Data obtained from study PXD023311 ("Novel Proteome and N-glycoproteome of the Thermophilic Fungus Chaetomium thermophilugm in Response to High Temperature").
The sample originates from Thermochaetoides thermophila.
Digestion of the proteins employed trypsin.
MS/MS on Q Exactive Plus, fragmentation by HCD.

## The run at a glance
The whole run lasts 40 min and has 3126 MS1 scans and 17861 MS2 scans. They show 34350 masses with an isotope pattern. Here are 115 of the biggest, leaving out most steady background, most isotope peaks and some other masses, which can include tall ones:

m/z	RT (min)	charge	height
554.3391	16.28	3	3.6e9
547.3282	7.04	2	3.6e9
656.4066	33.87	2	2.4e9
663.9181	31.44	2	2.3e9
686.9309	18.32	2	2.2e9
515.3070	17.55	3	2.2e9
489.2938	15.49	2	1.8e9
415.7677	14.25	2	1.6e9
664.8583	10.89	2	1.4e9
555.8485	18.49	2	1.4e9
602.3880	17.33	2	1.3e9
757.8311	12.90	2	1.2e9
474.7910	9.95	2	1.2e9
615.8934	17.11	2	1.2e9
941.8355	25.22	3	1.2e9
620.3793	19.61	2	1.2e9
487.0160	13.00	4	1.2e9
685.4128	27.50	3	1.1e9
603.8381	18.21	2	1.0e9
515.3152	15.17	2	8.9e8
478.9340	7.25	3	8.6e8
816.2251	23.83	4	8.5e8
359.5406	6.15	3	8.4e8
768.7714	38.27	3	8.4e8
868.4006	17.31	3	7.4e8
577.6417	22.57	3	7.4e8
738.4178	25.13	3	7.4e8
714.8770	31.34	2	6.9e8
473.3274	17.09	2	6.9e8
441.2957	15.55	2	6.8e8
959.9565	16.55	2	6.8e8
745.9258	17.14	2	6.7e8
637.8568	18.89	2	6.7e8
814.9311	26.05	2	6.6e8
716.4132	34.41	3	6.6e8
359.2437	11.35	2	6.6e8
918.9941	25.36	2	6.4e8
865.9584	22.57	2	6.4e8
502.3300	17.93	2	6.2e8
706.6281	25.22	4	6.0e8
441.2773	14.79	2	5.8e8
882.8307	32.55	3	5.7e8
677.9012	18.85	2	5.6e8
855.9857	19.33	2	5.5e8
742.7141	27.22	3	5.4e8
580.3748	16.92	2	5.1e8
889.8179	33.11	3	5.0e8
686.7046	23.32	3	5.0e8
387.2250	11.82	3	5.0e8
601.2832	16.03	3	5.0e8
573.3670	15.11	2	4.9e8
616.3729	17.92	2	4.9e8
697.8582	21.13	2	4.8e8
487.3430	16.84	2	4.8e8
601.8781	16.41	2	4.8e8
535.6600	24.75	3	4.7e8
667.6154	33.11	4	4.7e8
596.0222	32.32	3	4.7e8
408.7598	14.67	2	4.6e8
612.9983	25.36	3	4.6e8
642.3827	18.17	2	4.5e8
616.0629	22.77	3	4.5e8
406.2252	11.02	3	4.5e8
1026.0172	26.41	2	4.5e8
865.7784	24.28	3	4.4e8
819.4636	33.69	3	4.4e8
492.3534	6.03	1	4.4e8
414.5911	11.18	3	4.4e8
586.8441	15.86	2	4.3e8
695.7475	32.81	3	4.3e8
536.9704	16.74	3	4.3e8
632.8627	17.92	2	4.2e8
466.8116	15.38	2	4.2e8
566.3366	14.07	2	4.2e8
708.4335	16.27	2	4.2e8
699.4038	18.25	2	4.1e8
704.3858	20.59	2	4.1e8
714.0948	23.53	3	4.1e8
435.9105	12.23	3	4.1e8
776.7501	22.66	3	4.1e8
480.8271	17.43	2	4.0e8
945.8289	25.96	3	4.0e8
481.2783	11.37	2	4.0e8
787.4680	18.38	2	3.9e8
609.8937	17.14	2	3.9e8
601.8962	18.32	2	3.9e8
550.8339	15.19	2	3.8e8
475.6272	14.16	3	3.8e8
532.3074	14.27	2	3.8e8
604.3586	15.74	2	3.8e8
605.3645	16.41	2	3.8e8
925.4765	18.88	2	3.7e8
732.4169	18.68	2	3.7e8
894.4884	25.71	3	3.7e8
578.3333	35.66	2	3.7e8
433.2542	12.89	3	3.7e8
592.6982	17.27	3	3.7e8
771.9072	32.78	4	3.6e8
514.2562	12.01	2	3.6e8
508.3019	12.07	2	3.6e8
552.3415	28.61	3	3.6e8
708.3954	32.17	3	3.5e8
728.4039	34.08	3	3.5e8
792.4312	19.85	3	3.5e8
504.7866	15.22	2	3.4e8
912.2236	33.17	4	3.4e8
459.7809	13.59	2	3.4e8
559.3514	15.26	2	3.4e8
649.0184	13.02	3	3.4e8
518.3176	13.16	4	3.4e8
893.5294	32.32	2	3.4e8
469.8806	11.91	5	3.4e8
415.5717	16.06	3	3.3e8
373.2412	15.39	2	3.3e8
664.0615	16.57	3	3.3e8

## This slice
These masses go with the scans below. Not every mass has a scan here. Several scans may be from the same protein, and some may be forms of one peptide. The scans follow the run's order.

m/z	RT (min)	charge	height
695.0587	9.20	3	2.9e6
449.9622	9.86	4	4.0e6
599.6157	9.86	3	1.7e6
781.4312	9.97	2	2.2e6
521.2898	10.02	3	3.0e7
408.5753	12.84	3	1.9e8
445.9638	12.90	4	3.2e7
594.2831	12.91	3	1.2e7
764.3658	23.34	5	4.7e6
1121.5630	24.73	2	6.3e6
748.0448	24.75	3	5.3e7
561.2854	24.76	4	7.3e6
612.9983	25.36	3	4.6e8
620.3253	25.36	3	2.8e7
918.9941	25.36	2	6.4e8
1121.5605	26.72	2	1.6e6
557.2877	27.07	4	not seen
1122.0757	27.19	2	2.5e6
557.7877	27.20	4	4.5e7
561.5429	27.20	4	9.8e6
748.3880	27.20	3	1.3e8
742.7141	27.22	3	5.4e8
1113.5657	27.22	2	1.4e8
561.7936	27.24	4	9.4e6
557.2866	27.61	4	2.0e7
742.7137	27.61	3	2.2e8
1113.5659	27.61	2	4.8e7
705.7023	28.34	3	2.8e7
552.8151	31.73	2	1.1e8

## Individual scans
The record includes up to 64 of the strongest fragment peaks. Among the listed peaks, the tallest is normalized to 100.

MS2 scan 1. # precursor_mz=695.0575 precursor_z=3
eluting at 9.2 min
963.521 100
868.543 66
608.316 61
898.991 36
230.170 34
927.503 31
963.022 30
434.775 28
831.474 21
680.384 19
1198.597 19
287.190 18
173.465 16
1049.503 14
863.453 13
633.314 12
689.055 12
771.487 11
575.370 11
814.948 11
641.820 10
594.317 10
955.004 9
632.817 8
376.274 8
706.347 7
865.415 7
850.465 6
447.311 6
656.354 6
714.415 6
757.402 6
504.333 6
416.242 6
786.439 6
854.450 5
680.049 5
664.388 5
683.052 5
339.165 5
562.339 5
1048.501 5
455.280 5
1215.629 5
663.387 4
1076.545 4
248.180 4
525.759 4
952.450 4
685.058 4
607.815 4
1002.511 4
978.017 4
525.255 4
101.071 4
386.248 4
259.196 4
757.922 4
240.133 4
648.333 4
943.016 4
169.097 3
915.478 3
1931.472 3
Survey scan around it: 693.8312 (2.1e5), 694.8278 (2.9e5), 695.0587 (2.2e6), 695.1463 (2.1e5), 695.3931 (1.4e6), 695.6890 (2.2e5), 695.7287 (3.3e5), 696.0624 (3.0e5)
ID: (tmt)-GPAGGSTTGSGRPPVAQK(tmt), 0.99
From: Actin-related protein 3 (CTHT_0004610, G0RXX3, Chaetomium thermophilum)
Annotation: {"376.274": "y_1", "504.333": "y_2", "575.370": "y_3", "771.487": "y_5", "386.248": "y_5++", "868.543": "y_6", "434.775": "y_6++", "714.415": "y_12++", "757.922": "y_13++", "786.439": "y_14++", "814.948": "y_15++", "850.465": "y_16++", "898.991": "y_17++", "287.190": "b_1", "455.280": "b_3", "656.354": "b_6", "757.402": "b_7", "915.478": "b_9", "1002.511": "b_10", "1215.629": "b_12", "608.316": "b_12++", "854.450": "b_17++", "1198.597": "b_12-NH3", "648.333": "b_13-NH3++", "259.196": "a_1", "689.055": "precursor-H2O+++", "169.097": "int PA", "101.071": "imm Q", "230.170": "whole tag"}

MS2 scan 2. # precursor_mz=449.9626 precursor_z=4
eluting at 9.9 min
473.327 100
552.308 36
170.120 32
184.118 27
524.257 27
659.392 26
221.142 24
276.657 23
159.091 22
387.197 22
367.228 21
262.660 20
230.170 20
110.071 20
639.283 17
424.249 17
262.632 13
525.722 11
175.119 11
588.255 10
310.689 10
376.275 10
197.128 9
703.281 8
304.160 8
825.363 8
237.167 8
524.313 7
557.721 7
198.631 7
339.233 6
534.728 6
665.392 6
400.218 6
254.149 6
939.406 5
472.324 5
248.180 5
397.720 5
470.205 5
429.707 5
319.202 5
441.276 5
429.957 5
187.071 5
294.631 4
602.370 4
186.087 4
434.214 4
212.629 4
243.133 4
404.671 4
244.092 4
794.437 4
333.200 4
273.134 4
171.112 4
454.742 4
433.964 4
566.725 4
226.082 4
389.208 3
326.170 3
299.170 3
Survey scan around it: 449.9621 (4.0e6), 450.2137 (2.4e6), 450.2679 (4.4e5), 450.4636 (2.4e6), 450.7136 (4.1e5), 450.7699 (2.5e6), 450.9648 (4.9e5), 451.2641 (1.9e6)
ID: (tmt)-HGQIENWDHM(ox)ER, 0.99
From: Actin-related protein 3 (CTHT_0004610, G0RXX3, Chaetomium thermophilum)
Annotation: {"175.119": "y_1", "304.160": "y_2", "588.255": "y_4", "294.631": "y_4++", "703.281": "y_5", "566.725": "y_8++", "367.228": "b_1", "184.118": "b_1++", "424.249": "b_2", "212.629": "b_2++", "552.308": "b_3", "276.657": "b_3++", "665.392": "b_4", "333.200": "b_4++", "794.437": "b_5", "397.720": "b_5++", "454.742": "b_6++", "387.197": "y_3-CH4SO", "524.257": "y_4-CH4SO", "262.632": "y_4-CH4SO++", "639.283": "y_5-CH4SO", "825.363": "y_6-CH4SO", "939.406": "y_7-CH4SO", "534.728": "y_8-CH4SO++", "557.721": "y_8-H2O++", "389.208": "b_5-NH3++", "339.233": "a_1", "524.313": "a_3", "433.964": "precursor-CH4SO++++", "299.170": "int GQI", "110.071": "imm H", "159.091": "imm W", "230.170": "whole tag", "434.214": "precursor-CH4SO++++ iso1"}

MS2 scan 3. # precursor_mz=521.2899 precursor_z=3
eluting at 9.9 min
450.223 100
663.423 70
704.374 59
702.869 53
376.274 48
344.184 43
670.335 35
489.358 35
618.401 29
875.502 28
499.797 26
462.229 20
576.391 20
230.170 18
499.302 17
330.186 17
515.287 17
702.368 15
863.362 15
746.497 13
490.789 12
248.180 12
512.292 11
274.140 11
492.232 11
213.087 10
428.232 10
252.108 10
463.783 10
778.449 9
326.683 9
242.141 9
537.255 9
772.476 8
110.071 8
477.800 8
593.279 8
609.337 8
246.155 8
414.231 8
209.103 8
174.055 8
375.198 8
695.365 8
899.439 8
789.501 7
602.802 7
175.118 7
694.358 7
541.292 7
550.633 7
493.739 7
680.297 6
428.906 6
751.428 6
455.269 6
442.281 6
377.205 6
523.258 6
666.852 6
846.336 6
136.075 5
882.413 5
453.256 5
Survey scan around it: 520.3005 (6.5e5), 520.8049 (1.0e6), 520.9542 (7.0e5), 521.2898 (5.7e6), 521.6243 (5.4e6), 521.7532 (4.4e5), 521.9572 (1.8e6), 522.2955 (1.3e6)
ID: (tmt)-DRGEPDSSLK(tmt), 0.99
From: Actin-related protein 3 (CTHT_0004610, G0RXX3, Chaetomium thermophilum)
Annotation: {"376.274": "y_1", "489.358": "y_2", "576.391": "y_3", "663.423": "y_4", "778.449": "y_5", "875.502": "y_6", "609.337": "y_9++", "344.184": "b_4++", "899.439": "b_6", "450.223": "b_6++", "493.739": "b_7++", "537.255": "b_8++", "541.292": "b_3-NH3", "670.335": "b_4-NH3", "882.413": "b_6-NH3", "515.287": "precursor-H2O+++", "213.087": "int PD", "230.170": "whole tag"}

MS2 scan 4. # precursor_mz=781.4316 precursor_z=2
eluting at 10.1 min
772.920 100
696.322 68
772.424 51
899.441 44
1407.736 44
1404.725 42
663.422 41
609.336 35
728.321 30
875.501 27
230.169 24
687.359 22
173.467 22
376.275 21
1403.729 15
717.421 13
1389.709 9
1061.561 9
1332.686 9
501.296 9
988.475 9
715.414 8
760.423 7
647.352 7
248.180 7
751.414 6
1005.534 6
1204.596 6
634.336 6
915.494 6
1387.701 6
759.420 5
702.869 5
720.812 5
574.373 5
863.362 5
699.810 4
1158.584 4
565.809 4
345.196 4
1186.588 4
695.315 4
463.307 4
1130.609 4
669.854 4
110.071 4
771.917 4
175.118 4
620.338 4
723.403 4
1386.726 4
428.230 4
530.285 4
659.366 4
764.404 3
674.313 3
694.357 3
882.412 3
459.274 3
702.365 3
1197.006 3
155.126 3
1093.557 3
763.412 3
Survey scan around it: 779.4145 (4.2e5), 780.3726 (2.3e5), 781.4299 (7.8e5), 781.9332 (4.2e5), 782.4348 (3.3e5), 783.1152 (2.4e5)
The same neutral mass as scan 3, in a different charge state and at about the same time. Recurring here: that scan's b_6, y_1, y_4, y_6 and y_9++.
ID: (tmt)-DRGEPDSSLK(tmt), 0.95
From: Actin-related protein 3 (CTHT_0004610, G0RXX3, Chaetomium thermophilum)
Annotation: {"376.275": "y_1", "663.422": "y_4", "875.501": "y_6", "1061.561": "y_8", "609.336": "y_9++", "345.196": "b_1", "501.296": "b_2", "687.359": "b_4", "899.441": "b_6", "1186.588": "b_9", "882.412": "b_6-NH3", "659.366": "a_4", "772.424": "precursor-H2O++", "772.920": "precursor-NH3++", "230.169": "whole tag"}

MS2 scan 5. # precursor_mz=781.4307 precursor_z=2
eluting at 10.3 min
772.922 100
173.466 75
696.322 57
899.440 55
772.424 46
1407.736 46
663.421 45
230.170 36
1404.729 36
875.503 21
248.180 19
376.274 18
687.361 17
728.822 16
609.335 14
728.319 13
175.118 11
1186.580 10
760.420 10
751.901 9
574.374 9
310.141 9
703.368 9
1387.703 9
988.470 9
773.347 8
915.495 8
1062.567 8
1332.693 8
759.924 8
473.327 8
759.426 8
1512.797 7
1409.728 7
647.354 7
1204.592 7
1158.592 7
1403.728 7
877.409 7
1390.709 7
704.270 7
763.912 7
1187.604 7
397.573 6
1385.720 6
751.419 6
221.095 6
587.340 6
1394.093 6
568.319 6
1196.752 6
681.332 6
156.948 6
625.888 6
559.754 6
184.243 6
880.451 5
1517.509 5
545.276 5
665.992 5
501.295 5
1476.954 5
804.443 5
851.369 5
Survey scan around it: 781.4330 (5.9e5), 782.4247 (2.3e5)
The same neutral mass as scan 3, in a different charge state and at about the same time. Recurring here: that scan's b_6, y_1, y_4, y_6 and y_9++.
ID: (tmt)-DRGEPDSSLK(tmt), 0.90
From: Actin-related protein 3 (CTHT_0004610, G0RXX3, Chaetomium thermophilum)
Annotation: {"376.274": "y_1", "663.421": "y_4", "875.503": "y_6", "609.335": "y_9++", "501.295": "b_2", "687.361": "b_4", "899.440": "b_6", "1186.580": "b_9", "1158.592": "a_9", "772.424": "precursor-H2O++", "772.922": "precursor-NH3++", "230.170": "whole tag"}

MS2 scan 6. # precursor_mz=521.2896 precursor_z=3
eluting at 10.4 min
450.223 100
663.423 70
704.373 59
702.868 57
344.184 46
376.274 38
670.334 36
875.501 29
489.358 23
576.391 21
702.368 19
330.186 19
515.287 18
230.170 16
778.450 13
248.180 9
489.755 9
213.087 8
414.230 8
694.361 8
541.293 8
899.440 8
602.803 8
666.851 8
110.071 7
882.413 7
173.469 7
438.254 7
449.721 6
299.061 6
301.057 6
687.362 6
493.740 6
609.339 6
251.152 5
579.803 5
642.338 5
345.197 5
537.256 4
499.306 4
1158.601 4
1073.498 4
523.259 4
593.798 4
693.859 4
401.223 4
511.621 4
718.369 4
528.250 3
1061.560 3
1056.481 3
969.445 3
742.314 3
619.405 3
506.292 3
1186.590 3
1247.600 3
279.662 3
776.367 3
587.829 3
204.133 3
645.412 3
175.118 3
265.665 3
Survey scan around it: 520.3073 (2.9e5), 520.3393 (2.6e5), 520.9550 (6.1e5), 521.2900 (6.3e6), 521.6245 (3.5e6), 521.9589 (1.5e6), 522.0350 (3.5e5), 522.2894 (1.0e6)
Same neutral mass as scan 5, in a different charge state and at about the same time. The peaks in common include scan 5's b_4, b_6, b_9, y_1, y_4, y_6 and y_9++.
ID: (tmt)-DRGEPDSSLK(tmt), 0.99
From: Actin-related protein 3 (CTHT_0004610, G0RXX3, Chaetomium thermophilum)
Annotation: {"376.274": "y_1", "489.358": "y_2", "576.391": "y_3", "663.423": "y_4", "778.450": "y_5", "875.501": "y_6", "438.254": "y_6++", "1061.560": "y_8", "609.339": "y_9++", "345.197": "b_1", "251.152": "b_2++", "279.662": "b_3++", "687.362": "b_4", "344.184": "b_4++", "899.440": "b_6", "450.223": "b_6++", "493.740": "b_7++", "1073.498": "b_8", "537.256": "b_8++", "1186.590": "b_9", "593.798": "b_9++", "645.412": "y_4-H2O", "541.293": "b_3-NH3", "670.334": "b_4-NH3", "882.413": "b_6-NH3", "969.445": "b_7-NH3", "1056.481": "b_8-NH3", "528.250": "b_8-H2O++", "515.287": "precursor-H2O+++", "213.087": "int PD", "230.170": "whole tag"}

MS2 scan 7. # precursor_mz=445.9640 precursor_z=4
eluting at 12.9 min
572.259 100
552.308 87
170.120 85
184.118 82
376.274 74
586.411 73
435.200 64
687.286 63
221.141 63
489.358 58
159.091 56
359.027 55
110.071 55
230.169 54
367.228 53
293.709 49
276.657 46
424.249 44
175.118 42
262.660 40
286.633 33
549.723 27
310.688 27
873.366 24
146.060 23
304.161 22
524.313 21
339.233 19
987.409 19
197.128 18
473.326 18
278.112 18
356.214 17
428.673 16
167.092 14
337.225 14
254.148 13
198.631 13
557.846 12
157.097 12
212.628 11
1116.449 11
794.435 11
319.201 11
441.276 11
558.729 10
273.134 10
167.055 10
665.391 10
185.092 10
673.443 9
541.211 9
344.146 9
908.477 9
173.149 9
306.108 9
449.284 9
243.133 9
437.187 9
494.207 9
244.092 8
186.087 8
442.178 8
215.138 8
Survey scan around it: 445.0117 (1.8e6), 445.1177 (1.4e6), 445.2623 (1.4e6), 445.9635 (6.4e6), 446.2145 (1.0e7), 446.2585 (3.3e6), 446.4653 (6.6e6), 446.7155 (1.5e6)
Compared with scan 2, this peptide measures about 15.99 Da lighter. Recurring here: scan 2's b_2, b_2++, b_3, b_3++, b_4, b_5, y_1 and y_2. Moved by the same mass, divided by the ion's charge: scan 2's y_4 to 572.259, y_4++ to 286.633, y_5 to 687.286, y_8++ to 558.729.
ID: (tmt)-HGQIENWDHMER, 0.99
From: Actin-related protein 3 (CTHT_0004610, G0RXX3, Chaetomium thermophilum)
Annotation: {"175.118": "y_1", "304.161": "y_2", "435.200": "y_3", "572.259": "y_4", "286.633": "y_4++", "687.286": "y_5", "344.146": "y_5++", "873.366": "y_6", "437.187": "y_6++", "987.409": "y_7", "494.207": "y_7++", "1116.449": "y_8", "558.729": "y_8++", "367.228": "b_1", "184.118": "b_1++", "424.249": "b_2", "212.628": "b_2++", "552.308": "b_3", "276.657": "b_3++", "665.391": "b_4", "794.435": "b_5", "908.477": "b_6", "428.673": "y_6-NH3++", "549.723": "y_8-H2O++", "339.233": "a_1", "524.313": "a_3", "186.087": "int GQ", "215.138": "int IE-CO", "243.133": "int IE", "244.092": "int EN", "110.071": "imm H", "159.091": "imm W", "230.169": "whole tag"}

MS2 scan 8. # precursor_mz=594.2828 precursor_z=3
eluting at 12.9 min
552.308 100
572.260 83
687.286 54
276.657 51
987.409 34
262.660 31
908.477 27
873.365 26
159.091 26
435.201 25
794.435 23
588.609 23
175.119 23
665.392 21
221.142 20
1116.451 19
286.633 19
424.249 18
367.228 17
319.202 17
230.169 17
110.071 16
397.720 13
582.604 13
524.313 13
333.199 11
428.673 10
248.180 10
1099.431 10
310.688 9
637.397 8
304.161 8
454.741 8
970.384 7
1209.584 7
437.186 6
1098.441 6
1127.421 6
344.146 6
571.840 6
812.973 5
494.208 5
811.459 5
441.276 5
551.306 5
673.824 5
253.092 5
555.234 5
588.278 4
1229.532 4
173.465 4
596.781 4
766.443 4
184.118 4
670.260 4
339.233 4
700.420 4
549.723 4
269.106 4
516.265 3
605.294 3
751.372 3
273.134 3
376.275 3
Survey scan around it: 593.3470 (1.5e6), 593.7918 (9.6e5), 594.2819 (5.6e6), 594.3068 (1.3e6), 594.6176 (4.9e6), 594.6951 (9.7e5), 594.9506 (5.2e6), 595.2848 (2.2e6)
The same neutral mass as scan 7, in a different charge state and at about the same time. Shared peaks include scan 7's y_4++, y_5, y_5++, y_6, y_6++, y_7, y_7++ and y_8.
ID: (tmt)-HGQIENWDHMER, 0.99
From: Actin-related protein 3 (CTHT_0004610, G0RXX3, Chaetomium thermophilum)
Annotation: {"175.119": "y_1", "304.161": "y_2", "435.201": "y_3", "572.260": "y_4", "286.633": "y_4++", "687.286": "y_5", "344.146": "y_5++", "873.365": "y_6", "437.186": "y_6++", "987.409": "y_7", "494.208": "y_7++", "1116.451": "y_8", "1229.532": "y_9", "367.228": "b_1", "184.118": "b_1++", "424.249": "b_2", "552.308": "b_3", "276.657": "b_3++", "665.392": "b_4", "333.199": "b_4++", "794.435": "b_5", "397.720": "b_5++", "908.477": "b_6", "454.741": "b_6++", "1209.584": "b_8", "605.294": "b_8++", "673.824": "b_9++", "555.234": "y_4-NH3", "670.260": "y_5-NH3", "428.673": "y_6-NH3++", "970.384": "y_7-NH3", "1098.441": "y_8-H2O", "1099.431": "y_8-NH3", "549.723": "y_8-H2O++", "596.781": "b_8-NH3++", "339.233": "a_1", "524.313": "a_3", "637.397": "a_4", "766.443": "a_5", "588.278": "precursor-H2O+++", "588.609": "precursor-NH3+++", "253.092": "int DH", "269.106": "int HM", "110.071": "imm H", "159.091": "imm W", "230.169": "whole tag"}

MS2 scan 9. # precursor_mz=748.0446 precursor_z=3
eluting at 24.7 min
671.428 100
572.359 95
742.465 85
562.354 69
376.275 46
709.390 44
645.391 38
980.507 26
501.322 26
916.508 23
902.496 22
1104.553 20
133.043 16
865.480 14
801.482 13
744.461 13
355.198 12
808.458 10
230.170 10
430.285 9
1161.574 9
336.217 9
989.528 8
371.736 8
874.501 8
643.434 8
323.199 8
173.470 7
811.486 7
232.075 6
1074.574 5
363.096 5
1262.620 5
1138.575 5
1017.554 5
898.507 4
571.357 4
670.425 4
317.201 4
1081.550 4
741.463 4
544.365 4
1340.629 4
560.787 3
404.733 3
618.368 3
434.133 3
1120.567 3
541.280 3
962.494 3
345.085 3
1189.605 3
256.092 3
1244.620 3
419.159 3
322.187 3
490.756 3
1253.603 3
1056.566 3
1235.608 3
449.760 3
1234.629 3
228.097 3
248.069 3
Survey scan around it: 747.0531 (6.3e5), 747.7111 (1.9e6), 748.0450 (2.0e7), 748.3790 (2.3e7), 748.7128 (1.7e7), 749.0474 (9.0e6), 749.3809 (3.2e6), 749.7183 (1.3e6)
ID: (tmt)-SLAAVAC(cam)SDGTN(deam)GVM(ox)WK(tmt), 0.99
From: Uncharacterized protein (CTHT_0068470, G0SH28, Chaetomium thermophilum)
Annotation: {"376.275": "y_1", "562.354": "y_2", "709.390": "y_3", "355.198": "y_3++", "808.458": "y_4", "404.733": "y_4++", "865.480": "y_5", "980.507": "y_6", "490.756": "y_6++", "1081.550": "y_7", "541.280": "y_7++", "1138.575": "y_8", "1253.603": "y_9", "1340.629": "y_10", "317.201": "b_1", "430.285": "b_2", "501.322": "b_3", "572.359": "b_4", "671.428": "b_5", "742.465": "b_6", "902.496": "b_7", "989.528": "b_8", "1104.553": "b_9", "1161.574": "b_10", "1262.620": "b_11", "645.391": "y_3-CH4SO", "323.199": "y_3-CH4SO++", "744.461": "y_4-CH4SO", "801.482": "y_5-CH4SO", "916.508": "y_6-CH4SO", "1017.554": "y_7-CH4SO", "1074.574": "y_8-CH4SO", "1120.567": "y_8-H2O", "560.787": "y_8-H2O++", "1189.605": "y_9-CH4SO", "1244.620": "b_11-H2O", "544.365": "a_4", "643.434": "a_5", "874.501": "a_7", "1234.629": "a_11", "232.075": "int AC(cam)", "248.069": "int C(cam)S", "345.085": "int C(cam)SD-H2O", "363.096": "int C(cam)SD", "419.159": "int N(deam)GVM(ox)", "434.133": "int AC(cam)SD", "133.043": "imm C(cam)", "230.170": "whole tag"}

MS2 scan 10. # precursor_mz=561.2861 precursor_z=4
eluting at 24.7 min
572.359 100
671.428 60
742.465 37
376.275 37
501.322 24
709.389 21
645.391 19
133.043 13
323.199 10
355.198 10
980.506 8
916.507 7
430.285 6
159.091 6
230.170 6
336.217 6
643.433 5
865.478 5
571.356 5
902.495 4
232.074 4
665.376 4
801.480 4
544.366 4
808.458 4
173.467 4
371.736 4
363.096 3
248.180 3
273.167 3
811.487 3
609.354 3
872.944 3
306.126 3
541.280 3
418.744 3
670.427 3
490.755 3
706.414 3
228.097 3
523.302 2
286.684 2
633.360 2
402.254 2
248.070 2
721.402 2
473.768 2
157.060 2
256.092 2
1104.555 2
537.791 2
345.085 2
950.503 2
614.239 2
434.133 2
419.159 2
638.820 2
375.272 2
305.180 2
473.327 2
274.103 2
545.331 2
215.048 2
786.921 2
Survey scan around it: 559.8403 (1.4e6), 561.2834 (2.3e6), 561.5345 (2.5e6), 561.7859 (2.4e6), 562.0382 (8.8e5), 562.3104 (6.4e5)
Same neutral mass as scan 9, in a different charge state and at about the same time. Recurring here: that scan's y_1, y_3, y_3++, y_4, y_5, y_6, y_6++ and y_7++.
ID: (tmt)-SLAAVAC(cam)SDGTN(deam)GVM(ox)WK(tmt), 0.98
From: Uncharacterized protein (CTHT_0068470, G0SH28, Chaetomium thermophilum)
Annotation: {"376.275": "y_1", "709.389": "y_3", "355.198": "y_3++", "808.458": "y_4", "865.478": "y_5", "980.506": "y_6", "490.755": "y_6++", "541.280": "y_7++", "430.285": "b_2", "501.322": "b_3", "572.359": "b_4", "671.428": "b_5", "742.465": "b_6", "902.495": "b_7", "1104.555": "b_9", "545.331": "y_2-NH3", "273.167": "y_2-NH3++", "645.391": "y_3-CH4SO", "323.199": "y_3-CH4SO++", "801.480": "y_5-CH4SO", "916.507": "y_6-CH4SO", "473.327": "a_3", "544.366": "a_4", "643.433": "a_5", "232.074": "int AC(cam)", "248.070": "int C(cam)S", "256.092": "int DGT-H2O", "274.103": "int DGT", "345.085": "int C(cam)SD-H2O", "363.096": "int C(cam)SD", "419.159": "int N(deam)GVM(ox)", "434.133": "int AC(cam)SD", "133.043": "imm C(cam)", "159.091": "imm W", "230.170": "whole tag"}

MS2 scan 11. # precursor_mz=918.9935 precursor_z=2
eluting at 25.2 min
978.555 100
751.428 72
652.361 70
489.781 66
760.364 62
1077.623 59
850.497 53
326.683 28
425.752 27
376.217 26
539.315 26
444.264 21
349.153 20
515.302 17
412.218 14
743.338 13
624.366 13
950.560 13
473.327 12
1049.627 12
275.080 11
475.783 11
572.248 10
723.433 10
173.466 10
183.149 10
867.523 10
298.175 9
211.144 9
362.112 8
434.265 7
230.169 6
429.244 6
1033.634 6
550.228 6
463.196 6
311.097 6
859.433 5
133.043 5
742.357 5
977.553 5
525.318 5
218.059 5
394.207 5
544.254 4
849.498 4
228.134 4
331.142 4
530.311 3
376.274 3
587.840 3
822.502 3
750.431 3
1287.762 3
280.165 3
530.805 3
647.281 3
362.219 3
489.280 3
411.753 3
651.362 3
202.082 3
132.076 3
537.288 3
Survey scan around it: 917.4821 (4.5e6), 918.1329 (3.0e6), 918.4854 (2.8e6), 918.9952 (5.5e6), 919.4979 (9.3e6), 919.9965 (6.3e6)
ID: (tmt)-VDAHVVQVPLSNC(cam)GL, 0.99
From: Uncharacterized protein (CTHT_0068470, G0SH28, Chaetomium thermophilum)
Annotation: {"349.153": "y_3", "463.196": "y_4", "550.228": "y_5", "760.364": "y_7", "859.433": "y_8", "444.264": "b_2", "515.302": "b_3", "652.361": "b_4", "751.428": "b_5", "850.497": "b_6", "978.555": "b_7", "489.781": "b_7++", "1077.623": "b_8", "539.315": "b_8++", "587.840": "b_9++", "1287.762": "b_10", "331.142": "y_3-H2O", "742.357": "y_7-H2O", "743.338": "y_7-NH3", "530.311": "b_8-H2O++", "530.805": "b_8-NH3++", "624.366": "a_4", "723.433": "a_5", "822.502": "a_6", "950.560": "a_7", "1049.627": "a_8", "183.149": "int PL-CO", "202.082": "int SN", "211.144": "int PL", "218.059": "int C(cam)G", "228.134": "int VQ", "275.080": "int NC(cam)", "280.165": "int PLS-H2O", "298.175": "int PLS", "362.112": "int SNC(cam)", "412.218": "int PLSN", "572.248": "int PLSNC(cam)", "133.043": "imm C(cam)", "230.169": "whole tag"}

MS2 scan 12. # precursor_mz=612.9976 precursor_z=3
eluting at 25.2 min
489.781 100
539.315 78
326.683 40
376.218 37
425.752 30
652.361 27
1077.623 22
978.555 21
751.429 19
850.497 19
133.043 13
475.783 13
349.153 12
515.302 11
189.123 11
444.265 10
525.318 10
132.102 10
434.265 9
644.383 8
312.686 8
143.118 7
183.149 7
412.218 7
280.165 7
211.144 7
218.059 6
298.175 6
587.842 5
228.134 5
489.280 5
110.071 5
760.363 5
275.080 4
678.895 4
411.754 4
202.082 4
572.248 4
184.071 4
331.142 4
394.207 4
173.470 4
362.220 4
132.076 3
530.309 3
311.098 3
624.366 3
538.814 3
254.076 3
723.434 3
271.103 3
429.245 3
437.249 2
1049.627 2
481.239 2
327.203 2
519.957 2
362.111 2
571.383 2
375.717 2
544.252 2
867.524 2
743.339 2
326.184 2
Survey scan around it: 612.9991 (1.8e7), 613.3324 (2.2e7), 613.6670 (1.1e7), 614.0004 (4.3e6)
Same neutral mass as scan 11, in a different charge state and at about the same time. Shared peaks include scan 11's b_6, b_7, b_7++, b_8, b_8++, b_9++, y_3 and y_7.
ID: (tmt)-VDAHVVQVPLSNC(cam)GL, 0.99
From: Uncharacterized protein (CTHT_0068470, G0SH28, Chaetomium thermophilum)
Annotation: {"132.102": "y_1", "189.123": "y_2", "349.153": "y_3", "760.363": "y_7", "444.265": "b_2", "515.302": "b_3", "652.361": "b_4", "326.683": "b_4++", "751.429": "b_5", "376.218": "b_5++", "850.497": "b_6", "425.752": "b_6++", "978.555": "b_7", "489.781": "b_7++", "1077.623": "b_8", "539.315": "b_8++", "587.842": "b_9++", "644.383": "b_10++", "331.142": "y_3-H2O", "743.339": "y_7-NH3", "530.309": "b_8-H2O++", "678.895": "b_11-H2O++", "624.366": "a_4", "723.434": "a_5", "1049.627": "a_8", "183.149": "int PL-CO", "184.071": "int SN-H2O", "202.082": "int SN", "211.144": "int PL", "218.059": "int C(cam)G", "228.134": "int VQ", "275.080": "int NC(cam)", "280.165": "int PLS-H2O", "298.175": "int PLS", "327.203": "int VVQ", "362.111": "int SNC(cam)", "412.218": "int PLSN", "572.248": "int PLSNC(cam)", "110.071": "imm H", "133.043": "imm C(cam)"}

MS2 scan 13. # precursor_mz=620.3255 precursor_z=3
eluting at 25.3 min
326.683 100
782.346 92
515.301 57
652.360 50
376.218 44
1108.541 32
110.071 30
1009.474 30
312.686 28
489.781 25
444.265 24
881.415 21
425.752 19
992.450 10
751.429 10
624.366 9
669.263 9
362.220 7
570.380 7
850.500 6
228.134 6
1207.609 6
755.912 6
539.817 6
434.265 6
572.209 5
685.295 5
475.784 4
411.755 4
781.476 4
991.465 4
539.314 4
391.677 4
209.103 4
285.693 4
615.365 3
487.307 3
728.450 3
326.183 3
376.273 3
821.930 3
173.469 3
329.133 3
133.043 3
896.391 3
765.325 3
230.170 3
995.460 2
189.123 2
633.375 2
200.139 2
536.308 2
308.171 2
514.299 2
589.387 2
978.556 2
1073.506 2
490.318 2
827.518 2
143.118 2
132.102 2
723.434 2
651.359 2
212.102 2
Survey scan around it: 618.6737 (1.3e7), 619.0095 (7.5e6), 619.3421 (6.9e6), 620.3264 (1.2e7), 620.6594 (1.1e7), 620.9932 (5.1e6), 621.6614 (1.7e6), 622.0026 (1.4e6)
ID: unidentified

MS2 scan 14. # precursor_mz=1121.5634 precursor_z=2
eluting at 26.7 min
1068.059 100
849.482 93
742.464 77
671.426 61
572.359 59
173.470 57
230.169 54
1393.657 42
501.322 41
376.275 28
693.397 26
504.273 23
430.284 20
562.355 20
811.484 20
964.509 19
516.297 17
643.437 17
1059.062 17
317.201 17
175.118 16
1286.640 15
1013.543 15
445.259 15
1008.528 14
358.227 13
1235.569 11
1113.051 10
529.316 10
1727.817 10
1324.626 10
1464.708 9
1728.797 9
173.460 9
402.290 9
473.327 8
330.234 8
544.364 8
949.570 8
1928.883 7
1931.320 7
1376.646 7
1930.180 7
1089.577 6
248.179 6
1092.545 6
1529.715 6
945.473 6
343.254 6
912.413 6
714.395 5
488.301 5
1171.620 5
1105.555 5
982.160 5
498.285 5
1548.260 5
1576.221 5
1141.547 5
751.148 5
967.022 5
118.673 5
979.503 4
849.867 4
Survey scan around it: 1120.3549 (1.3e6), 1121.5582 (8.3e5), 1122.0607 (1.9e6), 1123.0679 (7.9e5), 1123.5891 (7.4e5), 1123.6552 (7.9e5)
Same neutral mass as scan 9, in a different charge state, but 2 min later. The peaks in common include scan 9's b_1, b_2, b_3, b_4, b_5, b_6, y_1 and y_2.
ID: (tmt)-SLAAVAC(cam)SDGTN(deam)GVM(ox)WK(tmt), 0.80 / (tmt)-SLAAVAC(cam)SDGTNGVM(ox)WK(tmt) at M+1, 0.10
A deamidated peptide is hard to tell from a heavier isotope of the unmodified one.
From: Uncharacterized protein (CTHT_0068470, G0SH28, Chaetomium thermophilum)
Annotation (best match): {"376.275": "y_1", "562.355": "y_2", "317.201": "b_1", "430.284": "b_2", "501.322": "b_3", "572.359": "b_4", "671.426": "b_5", "742.464": "b_6", "402.290": "a_2", "473.327": "a_3", "544.364": "a_4", "1113.051": "precursor-NH3++", "230.169": "whole tag"}

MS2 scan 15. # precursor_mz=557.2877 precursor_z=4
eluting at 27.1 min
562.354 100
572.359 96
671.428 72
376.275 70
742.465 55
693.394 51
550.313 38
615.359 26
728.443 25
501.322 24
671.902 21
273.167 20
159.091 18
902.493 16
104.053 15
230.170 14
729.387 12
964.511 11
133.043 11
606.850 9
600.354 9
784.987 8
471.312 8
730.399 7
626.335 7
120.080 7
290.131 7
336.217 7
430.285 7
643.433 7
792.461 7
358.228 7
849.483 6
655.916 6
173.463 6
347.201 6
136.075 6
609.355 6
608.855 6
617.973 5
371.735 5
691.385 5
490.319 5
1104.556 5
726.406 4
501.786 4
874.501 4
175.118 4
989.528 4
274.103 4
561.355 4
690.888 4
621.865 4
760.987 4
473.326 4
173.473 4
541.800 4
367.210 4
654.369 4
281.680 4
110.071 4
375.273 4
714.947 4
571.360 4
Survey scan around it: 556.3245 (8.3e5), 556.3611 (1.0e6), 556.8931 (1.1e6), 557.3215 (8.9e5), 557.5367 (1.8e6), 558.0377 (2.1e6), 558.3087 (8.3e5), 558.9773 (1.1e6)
Against scan 9, this peptide measures about 15.99 Da lighter. Shared peaks include scan 9's b_4, b_5, b_6, b_7, b_8, b_9, y_1 and y_2. Shifted by that mass, divided by the ion's charge: that scan's y_3 to 693.394, y_3++ to 347.201, y_4 to 792.461, y_5 to 849.483, y_6 to 964.511.
ID: (tmt)-SLAAVAC(cam)SDGTN(deam)GVMWK(tmt), 0.98
From: Uncharacterized protein (CTHT_0068470, G0SH28, Chaetomium thermophilum)
Annotation: {"376.275": "y_1", "562.354": "y_2", "281.680": "y_2++", "693.394": "y_3", "347.201": "y_3++", "792.461": "y_4", "849.483": "y_5", "964.511": "y_6", "430.285": "b_2", "501.322": "b_3", "572.359": "b_4", "671.428": "b_5", "742.465": "b_6", "902.493": "b_7", "989.528": "b_8", "1104.556": "b_9", "273.167": "y_2-NH3++", "473.326": "a_3", "643.433": "a_5", "874.501": "a_7", "274.103": "int DGT", "104.053": "imm M", "133.043": "imm C(cam)", "159.091": "imm W", "230.170": "whole tag"}

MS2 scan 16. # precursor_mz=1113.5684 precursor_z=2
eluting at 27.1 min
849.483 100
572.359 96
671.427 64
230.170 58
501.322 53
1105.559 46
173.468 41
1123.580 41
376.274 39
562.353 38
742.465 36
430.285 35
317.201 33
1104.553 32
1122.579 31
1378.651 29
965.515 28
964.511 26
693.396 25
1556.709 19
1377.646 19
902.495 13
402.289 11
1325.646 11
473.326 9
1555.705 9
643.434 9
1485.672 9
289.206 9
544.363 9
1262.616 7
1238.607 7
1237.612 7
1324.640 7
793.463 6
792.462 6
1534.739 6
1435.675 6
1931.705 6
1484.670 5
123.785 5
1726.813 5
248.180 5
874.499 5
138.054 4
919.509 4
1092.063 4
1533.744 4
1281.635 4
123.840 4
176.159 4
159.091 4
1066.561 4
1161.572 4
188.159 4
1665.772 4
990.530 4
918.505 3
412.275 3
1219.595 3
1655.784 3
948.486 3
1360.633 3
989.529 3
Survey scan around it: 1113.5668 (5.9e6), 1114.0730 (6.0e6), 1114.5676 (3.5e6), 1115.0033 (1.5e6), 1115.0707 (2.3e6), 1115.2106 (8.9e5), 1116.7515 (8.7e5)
The same neutral mass as scan 15, at another charge and at about the same time. Shared peaks include that scan's b_8, b_9, y_1, y_2, y_3, y_4, y_5 and y_6.
ID: (tmt)-SLAAVAC(cam)SDGTN(deam)GVMWK(tmt), 0.99
From: Uncharacterized protein (CTHT_0068470, G0SH28, Chaetomium thermophilum)
Annotation: {"376.274": "y_1", "562.353": "y_2", "693.396": "y_3", "792.462": "y_4", "849.483": "y_5", "964.511": "y_6", "1122.579": "y_8", "1237.612": "y_9", "1324.640": "y_10", "1484.670": "y_11", "1555.705": "y_12", "317.201": "b_1", "430.285": "b_2", "501.322": "b_3", "572.359": "b_4", "671.427": "b_5", "742.465": "b_6", "902.495": "b_7", "989.529": "b_8", "1104.553": "b_9", "1161.572": "b_10", "1262.616": "b_11", "1377.646": "b_12", "1533.744": "b_14", "1105.559": "y_8-NH3", "1219.595": "y_9-H2O", "412.275": "b_2-H2O", "1360.633": "b_12-NH3", "289.206": "a_1", "402.289": "a_2", "473.326": "a_3", "544.363": "a_4", "643.434": "a_5", "874.499": "a_7", "159.091": "imm W", "230.170": "whole tag", "965.515": "y_6 iso1", "990.530": "b_8 iso1", "1123.580": "y_8 iso1", "1238.607": "y_9 iso1", "1378.651": "b_12 iso1", "1485.672": "y_11 iso1", "1534.739": "b_14 iso1"}

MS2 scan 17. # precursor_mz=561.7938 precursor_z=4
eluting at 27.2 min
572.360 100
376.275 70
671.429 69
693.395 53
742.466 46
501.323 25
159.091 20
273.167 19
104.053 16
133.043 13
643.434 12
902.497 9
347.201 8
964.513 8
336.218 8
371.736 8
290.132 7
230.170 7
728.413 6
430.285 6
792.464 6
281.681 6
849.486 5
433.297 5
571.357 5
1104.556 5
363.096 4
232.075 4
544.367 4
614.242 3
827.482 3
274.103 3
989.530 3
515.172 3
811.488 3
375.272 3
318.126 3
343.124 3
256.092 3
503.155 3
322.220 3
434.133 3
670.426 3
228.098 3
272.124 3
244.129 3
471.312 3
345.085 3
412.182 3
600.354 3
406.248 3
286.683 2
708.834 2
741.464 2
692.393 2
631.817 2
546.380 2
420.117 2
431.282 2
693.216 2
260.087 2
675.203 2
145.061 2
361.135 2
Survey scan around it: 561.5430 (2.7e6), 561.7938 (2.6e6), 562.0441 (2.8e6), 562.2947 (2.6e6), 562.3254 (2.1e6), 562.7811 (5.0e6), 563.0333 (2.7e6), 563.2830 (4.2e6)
ID: (tmt)-SLAAVAC(cam)SDGTNGVM(ox)WK(tmt) at M+3, 0.95
From: Uncharacterized protein (CTHT_0068470, G0SH28, Chaetomium thermophilum)
Annotation: {"376.275": "y_1", "281.681": "y_2++", "430.285": "b_2", "501.323": "b_3", "572.360": "b_4", "671.429": "b_5", "742.466": "b_6", "902.497": "b_7", "989.530": "b_8", "1104.556": "b_9", "273.167": "y_2-NH3++", "544.367": "a_4", "643.434": "a_5", "232.075": "int AC(cam)", "256.092": "int DGT-H2O", "260.087": "int SDG", "274.103": "int DGT", "345.085": "int C(cam)SD-H2O", "361.135": "int SDGT", "363.096": "int C(cam)SD", "420.117": "int C(cam)SDG", "434.133": "int AC(cam)SD", "104.053": "imm M", "133.043": "imm C(cam)", "159.091": "imm W", "230.170": "whole tag"}

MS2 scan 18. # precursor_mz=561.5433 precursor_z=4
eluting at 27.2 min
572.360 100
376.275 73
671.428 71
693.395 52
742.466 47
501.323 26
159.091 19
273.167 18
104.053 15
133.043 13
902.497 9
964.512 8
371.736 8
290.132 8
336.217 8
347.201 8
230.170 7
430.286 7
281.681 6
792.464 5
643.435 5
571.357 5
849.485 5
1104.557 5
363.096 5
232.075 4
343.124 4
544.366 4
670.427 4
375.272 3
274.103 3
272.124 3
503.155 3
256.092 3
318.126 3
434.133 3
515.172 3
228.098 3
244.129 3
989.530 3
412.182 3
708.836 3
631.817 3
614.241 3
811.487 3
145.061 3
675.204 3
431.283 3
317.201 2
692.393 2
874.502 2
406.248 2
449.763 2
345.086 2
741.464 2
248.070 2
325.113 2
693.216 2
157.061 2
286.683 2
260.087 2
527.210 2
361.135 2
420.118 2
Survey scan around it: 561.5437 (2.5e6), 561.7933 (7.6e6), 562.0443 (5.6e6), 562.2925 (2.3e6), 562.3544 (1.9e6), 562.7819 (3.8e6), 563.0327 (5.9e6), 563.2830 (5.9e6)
ID: (tmt)-SLAAVAC(cam)SDGTNGVM(ox)WK(tmt) at M+2, 0.95
From: Uncharacterized protein (CTHT_0068470, G0SH28, Chaetomium thermophilum)
Annotation: {"376.275": "y_1", "281.681": "y_2++", "317.201": "b_1", "430.286": "b_2", "501.323": "b_3", "572.360": "b_4", "671.428": "b_5", "742.466": "b_6", "902.497": "b_7", "989.530": "b_8", "1104.557": "b_9", "273.167": "y_2-NH3++", "544.366": "a_4", "643.435": "a_5", "874.502": "a_7", "232.075": "int AC(cam)", "248.070": "int C(cam)S", "256.092": "int DGT-H2O", "260.087": "int SDG", "274.103": "int DGT", "345.086": "int C(cam)SD-H2O", "361.135": "int SDGT", "363.096": "int C(cam)SD", "420.118": "int C(cam)SDG", "434.133": "int AC(cam)SD", "104.053": "imm M", "133.043": "imm C(cam)", "159.091": "imm W", "230.170": "whole tag"}

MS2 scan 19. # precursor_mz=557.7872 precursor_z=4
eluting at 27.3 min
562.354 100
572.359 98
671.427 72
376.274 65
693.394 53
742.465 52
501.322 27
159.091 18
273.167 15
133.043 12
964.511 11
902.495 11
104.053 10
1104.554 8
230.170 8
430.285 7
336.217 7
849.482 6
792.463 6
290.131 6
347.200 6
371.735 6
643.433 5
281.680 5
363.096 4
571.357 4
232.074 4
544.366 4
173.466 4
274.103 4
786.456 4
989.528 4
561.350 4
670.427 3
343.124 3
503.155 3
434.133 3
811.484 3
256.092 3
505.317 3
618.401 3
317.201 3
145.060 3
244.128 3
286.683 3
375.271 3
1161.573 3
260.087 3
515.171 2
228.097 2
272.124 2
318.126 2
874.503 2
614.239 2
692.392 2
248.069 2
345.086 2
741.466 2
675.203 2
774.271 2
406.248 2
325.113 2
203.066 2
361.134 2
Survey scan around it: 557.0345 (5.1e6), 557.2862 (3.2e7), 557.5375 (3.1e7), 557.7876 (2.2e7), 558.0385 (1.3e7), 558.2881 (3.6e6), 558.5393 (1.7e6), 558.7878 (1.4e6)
ID: (tmt)-SLAAVAC(cam)SDGTN(deam)GVMWK(tmt) at M+2, 0.90
From: Uncharacterized protein (CTHT_0068470, G0SH28, Chaetomium thermophilum)
Annotation: {"376.274": "y_1", "562.354": "y_2", "281.680": "y_2++", "693.394": "y_3", "347.200": "y_3++", "792.463": "y_4", "849.482": "y_5", "964.511": "y_6", "317.201": "b_1", "430.285": "b_2", "501.322": "b_3", "572.359": "b_4", "671.427": "b_5", "742.465": "b_6", "902.495": "b_7", "989.528": "b_8", "1104.554": "b_9", "1161.573": "b_10", "273.167": "y_2-NH3++", "544.366": "a_4", "643.433": "a_5", "874.503": "a_7", "203.066": "int SD", "232.074": "int AC(cam)", "248.069": "int C(cam)S", "256.092": "int DGT-H2O", "260.087": "int SDG", "272.124": "int N(deam)GV", "274.103": "int DGT", "290.131": "int MW-CO", "318.126": "int MW", "345.086": "int C(cam)SD-H2O", "361.134": "int SDGT", "363.096": "int C(cam)SD", "434.133": "int AC(cam)SD", "104.053": "imm M", "133.043": "imm C(cam)", "159.091": "imm W", "230.170": "whole tag"}

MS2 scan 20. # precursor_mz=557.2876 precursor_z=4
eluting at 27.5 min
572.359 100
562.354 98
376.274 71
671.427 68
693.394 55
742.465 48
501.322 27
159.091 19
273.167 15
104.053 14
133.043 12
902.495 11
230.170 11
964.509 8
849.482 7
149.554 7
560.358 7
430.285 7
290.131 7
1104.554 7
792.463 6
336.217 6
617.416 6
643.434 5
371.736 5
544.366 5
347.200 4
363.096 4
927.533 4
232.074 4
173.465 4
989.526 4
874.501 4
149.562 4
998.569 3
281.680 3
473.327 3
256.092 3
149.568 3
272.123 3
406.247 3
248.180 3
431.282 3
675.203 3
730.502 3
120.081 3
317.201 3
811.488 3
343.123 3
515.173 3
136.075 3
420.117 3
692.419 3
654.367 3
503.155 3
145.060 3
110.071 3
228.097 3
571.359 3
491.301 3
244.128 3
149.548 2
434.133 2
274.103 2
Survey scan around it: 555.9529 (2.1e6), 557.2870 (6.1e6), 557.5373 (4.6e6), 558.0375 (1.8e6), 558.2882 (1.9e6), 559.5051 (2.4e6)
Same precursor as scan 15 and at about the same time. Shared peaks include that scan's y_1, y_2, y_2++, y_3, y_3++, y_4, y_5 and y_6.
ID: (tmt)-SLAAVAC(cam)SDGTN(deam)GVMWK(tmt), 0.98
From: Uncharacterized protein (CTHT_0068470, G0SH28, Chaetomium thermophilum)
Annotation: {"376.274": "y_1", "562.354": "y_2", "281.680": "y_2++", "693.394": "y_3", "347.200": "y_3++", "792.463": "y_4", "849.482": "y_5", "964.509": "y_6", "317.201": "b_1", "430.285": "b_2", "501.322": "b_3", "572.359": "b_4", "671.427": "b_5", "742.465": "b_6", "902.495": "b_7", "989.526": "b_8", "1104.554": "b_9", "273.167": "y_2-NH3++", "473.327": "a_3", "544.366": "a_4", "643.434": "a_5", "874.501": "a_7", "232.074": "int AC(cam)", "256.092": "int DGT-H2O", "272.123": "int N(deam)GV", "274.103": "int DGT", "363.096": "int C(cam)SD", "420.117": "int C(cam)SDG", "434.133": "int AC(cam)SD", "104.053": "imm M", "133.043": "imm C(cam)", "159.091": "imm W", "230.170": "whole tag"}

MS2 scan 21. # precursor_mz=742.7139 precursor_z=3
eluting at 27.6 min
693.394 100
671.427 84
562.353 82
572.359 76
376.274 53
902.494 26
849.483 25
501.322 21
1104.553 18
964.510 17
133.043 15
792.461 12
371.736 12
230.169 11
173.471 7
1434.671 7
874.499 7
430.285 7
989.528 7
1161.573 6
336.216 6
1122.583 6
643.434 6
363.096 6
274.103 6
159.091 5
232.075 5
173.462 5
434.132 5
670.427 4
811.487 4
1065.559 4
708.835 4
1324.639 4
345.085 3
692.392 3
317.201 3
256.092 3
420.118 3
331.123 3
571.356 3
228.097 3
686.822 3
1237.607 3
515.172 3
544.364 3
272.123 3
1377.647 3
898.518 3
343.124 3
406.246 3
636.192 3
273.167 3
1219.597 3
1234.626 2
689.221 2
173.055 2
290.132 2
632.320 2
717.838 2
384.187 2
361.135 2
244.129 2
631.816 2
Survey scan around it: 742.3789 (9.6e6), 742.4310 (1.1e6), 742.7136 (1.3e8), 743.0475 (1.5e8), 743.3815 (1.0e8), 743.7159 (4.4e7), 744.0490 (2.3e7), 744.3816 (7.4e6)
The same neutral mass as scan 20, at another charge and at about the same time. The peaks in common include that scan's b_8, b_9, y_1, y_2, y_3, y_4, y_5 and y_6.
ID: (tmt)-SLAAVAC(cam)SDGTN(deam)GVMWK(tmt), 0.99
From: Uncharacterized protein (CTHT_0068470, G0SH28, Chaetomium thermophilum)
Annotation: {"376.274": "y_1", "562.353": "y_2", "693.394": "y_3", "792.461": "y_4", "849.483": "y_5", "964.510": "y_6", "1065.559": "y_7", "1122.583": "y_8", "1237.607": "y_9", "1324.639": "y_10", "317.201": "b_1", "430.285": "b_2", "501.322": "b_3", "572.359": "b_4", "671.427": "b_5", "902.494": "b_7", "989.528": "b_8", "1104.553": "b_9", "1161.573": "b_10", "1377.647": "b_12", "1434.671": "b_13", "273.167": "y_2-NH3++", "1219.597": "y_9-H2O", "544.364": "a_4", "643.434": "a_5", "874.499": "a_7", "173.055": "int DG", "232.075": "int AC(cam)", "256.092": "int DGT-H2O", "272.123": "int N(deam)GV", "274.103": "int DGT", "331.123": "int GTN(deam)G", "345.085": "int C(cam)SD-H2O", "361.135": "int SDGT", "363.096": "int C(cam)SD", "420.118": "int C(cam)SDG", "434.132": "int AC(cam)SD", "133.043": "imm C(cam)", "159.091": "imm W", "230.169": "whole tag"}

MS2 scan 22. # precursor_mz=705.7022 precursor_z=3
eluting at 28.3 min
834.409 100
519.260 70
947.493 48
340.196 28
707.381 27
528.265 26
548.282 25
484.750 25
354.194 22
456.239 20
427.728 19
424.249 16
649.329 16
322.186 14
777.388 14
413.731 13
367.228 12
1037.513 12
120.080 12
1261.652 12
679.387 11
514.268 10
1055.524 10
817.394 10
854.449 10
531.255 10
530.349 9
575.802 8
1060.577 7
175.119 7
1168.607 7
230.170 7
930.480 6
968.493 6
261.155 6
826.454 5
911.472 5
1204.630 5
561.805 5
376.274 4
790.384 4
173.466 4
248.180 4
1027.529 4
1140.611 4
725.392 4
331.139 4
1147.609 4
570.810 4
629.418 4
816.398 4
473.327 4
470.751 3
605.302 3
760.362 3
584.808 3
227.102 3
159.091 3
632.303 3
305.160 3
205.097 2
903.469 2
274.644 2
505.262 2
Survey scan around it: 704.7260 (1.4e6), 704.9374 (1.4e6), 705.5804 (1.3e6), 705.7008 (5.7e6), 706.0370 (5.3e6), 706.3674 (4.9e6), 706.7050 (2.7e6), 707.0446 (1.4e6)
ID: (tmt)-HGPWFGGSLLGQTPEFR, 0.99
From: Actin-related protein 3 (CTHT_0004610, G0RXX3, Chaetomium thermophilum)
Annotation: {"175.119": "y_1", "322.186": "y_2", "548.282": "y_4", "274.644": "y_4++", "649.329": "y_5", "777.388": "y_6", "834.409": "y_7", "947.493": "y_8", "1060.577": "y_9", "1147.609": "y_10", "1204.630": "y_11", "1261.652": "y_12", "367.228": "b_1", "424.249": "b_2", "261.155": "b_3++", "707.381": "b_4", "354.194": "b_4++", "854.449": "b_5", "427.728": "b_5++", "911.472": "b_6", "456.239": "b_6++", "968.493": "b_7", "484.750": "b_7++", "1055.524": "b_8", "528.265": "b_8++", "1168.607": "b_9", "584.808": "b_9++", "305.160": "y_2-NH3", "531.255": "y_4-NH3", "632.303": "y_5-NH3", "760.362": "y_6-NH3", "816.398": "y_7-H2O", "1037.513": "b_8-H2O", "519.260": "b_8-H2O++", "575.802": "b_9-H2O++", "679.387": "a_4", "826.454": "a_5", "1027.529": "a_8", "1140.611": "a_9", "205.097": "int FG", "227.102": "int PE", "120.080": "imm F", "159.091": "imm W", "230.170": "whole tag"}

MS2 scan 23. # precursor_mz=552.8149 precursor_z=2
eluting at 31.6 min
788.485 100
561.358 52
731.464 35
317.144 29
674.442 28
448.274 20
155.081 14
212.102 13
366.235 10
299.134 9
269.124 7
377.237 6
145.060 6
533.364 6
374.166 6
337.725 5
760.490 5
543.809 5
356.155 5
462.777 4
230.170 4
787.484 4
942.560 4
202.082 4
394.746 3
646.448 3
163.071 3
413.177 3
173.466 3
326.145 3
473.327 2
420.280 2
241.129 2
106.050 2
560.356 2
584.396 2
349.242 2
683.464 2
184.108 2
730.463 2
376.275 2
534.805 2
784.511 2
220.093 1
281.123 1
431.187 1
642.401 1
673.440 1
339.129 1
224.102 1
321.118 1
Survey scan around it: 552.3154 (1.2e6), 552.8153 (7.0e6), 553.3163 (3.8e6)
ID: (tmt)-FALLGGPGGS, 0.99
From: Actin-related protein 3 (CTHT_0004610, G0RXX3, Chaetomium thermophilum)
Annotation: {"106.050": "y_1", "163.071": "y_2", "220.093": "y_3", "317.144": "y_4", "374.166": "y_5", "431.187": "y_6", "377.237": "b_1", "448.274": "b_2", "561.358": "b_3", "674.442": "b_4", "731.464": "b_5", "788.485": "b_6", "942.560": "b_8", "145.060": "y_2-H2O", "202.082": "y_3-H2O", "299.134": "y_4-H2O", "356.155": "y_5-H2O", "413.177": "y_6-H2O", "349.242": "a_1", "420.280": "a_2", "533.364": "a_3", "646.448": "a_4", "760.490": "a_6", "543.809": "precursor-H2O++", "155.081": "int GP", "212.102": "int GGP", "269.124": "int GGPG", "230.170": "whole tag"}

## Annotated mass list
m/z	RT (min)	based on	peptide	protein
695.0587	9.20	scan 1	(tmt)-GPAGGSTTGSGRPPVAQK(tmt)	Actin-related protein 3 (G0RXX3)
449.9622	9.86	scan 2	(tmt)-HGQIENWDHM(ox)ER	Actin-related protein 3 (G0RXX3)
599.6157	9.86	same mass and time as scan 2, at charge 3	(tmt)-HGQIENWDHM(ox)ER	Actin-related protein 3 (G0RXX3)
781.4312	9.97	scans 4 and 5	(tmt)-DRGEPDSSLK(tmt)	Actin-related protein 3 (G0RXX3)
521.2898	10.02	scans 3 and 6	(tmt)-DRGEPDSSLK(tmt)	Actin-related protein 3 (G0RXX3)
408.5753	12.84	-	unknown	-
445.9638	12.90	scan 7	(tmt)-HGQIENWDHMER	Actin-related protein 3 (G0RXX3)
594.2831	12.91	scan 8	(tmt)-HGQIENWDHMER	Actin-related protein 3 (G0RXX3)
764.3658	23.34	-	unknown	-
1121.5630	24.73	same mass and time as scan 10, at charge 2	(tmt)-SLAAVAC(cam)SDGTN(deam)GVM(ox)WK(tmt)	Uncharacterized protein (G0SH28)
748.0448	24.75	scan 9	(tmt)-SLAAVAC(cam)SDGTN(deam)GVM(ox)WK(tmt)	Uncharacterized protein (G0SH28)
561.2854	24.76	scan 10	(tmt)-SLAAVAC(cam)SDGTN(deam)GVM(ox)WK(tmt)	Uncharacterized protein (G0SH28)
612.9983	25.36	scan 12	(tmt)-VDAHVVQVPLSNC(cam)GL	Uncharacterized protein (G0SH28)
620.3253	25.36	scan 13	unknown	-
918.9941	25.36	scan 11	(tmt)-VDAHVVQVPLSNC(cam)GL	Uncharacterized protein (G0SH28)
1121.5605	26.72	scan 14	(tmt)-SLAAVAC(cam)SDGTN(deam)GVM(ox)WK(tmt) (uncertain)	Uncharacterized protein (G0SH28)
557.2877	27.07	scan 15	(tmt)-SLAAVAC(cam)SDGTN(deam)GVMWK(tmt)	Uncharacterized protein (G0SH28)
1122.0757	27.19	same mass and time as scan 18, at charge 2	(tmt)-SLAAVAC(cam)SDGTNGVM(ox)WK(tmt) at M+2	Uncharacterized protein (G0SH28)
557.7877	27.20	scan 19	(tmt)-SLAAVAC(cam)SDGTN(deam)GVMWK(tmt) at M+2	Uncharacterized protein (G0SH28)
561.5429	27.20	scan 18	(tmt)-SLAAVAC(cam)SDGTNGVM(ox)WK(tmt) at M+2	Uncharacterized protein (G0SH28)
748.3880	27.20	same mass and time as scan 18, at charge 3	(tmt)-SLAAVAC(cam)SDGTNGVM(ox)WK(tmt) at M+2	Uncharacterized protein (G0SH28)
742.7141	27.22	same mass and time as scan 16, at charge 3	(tmt)-SLAAVAC(cam)SDGTN(deam)GVMWK(tmt)	Uncharacterized protein (G0SH28)
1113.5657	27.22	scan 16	(tmt)-SLAAVAC(cam)SDGTN(deam)GVMWK(tmt)	Uncharacterized protein (G0SH28)
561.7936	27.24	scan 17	(tmt)-SLAAVAC(cam)SDGTNGVM(ox)WK(tmt) at M+3	Uncharacterized protein (G0SH28)
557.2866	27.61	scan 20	(tmt)-SLAAVAC(cam)SDGTN(deam)GVMWK(tmt)	Uncharacterized protein (G0SH28)
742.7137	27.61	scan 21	(tmt)-SLAAVAC(cam)SDGTN(deam)GVMWK(tmt)	Uncharacterized protein (G0SH28)
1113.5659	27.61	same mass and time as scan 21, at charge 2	(tmt)-SLAAVAC(cam)SDGTN(deam)GVMWK(tmt)	Uncharacterized protein (G0SH28)
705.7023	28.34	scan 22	(tmt)-HGPWFGGSLLGQTPEFR	Actin-related protein 3 (G0RXX3)
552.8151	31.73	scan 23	(tmt)-FALLGGPGGS	Actin-related protein 3 (G0RXX3)

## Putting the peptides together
- Scans 1, 2, 3, 4, 5, 6, 7, 8, 22 and 23: 5 peptides of Actin-related protein 3 (CTHT_0004610, G0RXX3, Chaetomium thermophilum). These scans cover residues 39-56, 104-115, 234-243, 393-409 and 429-438 of its 438 residues.
- Scans 9, 10, 11, 12, 14, 15, 16, 17, 18, 19, 20 and 21: 2 peptides of Uncharacterized protein (CTHT_0068470, G0SH28, Chaetomium thermophilum). These scans cover residues 33-49 and 124-138 of its 138 residues.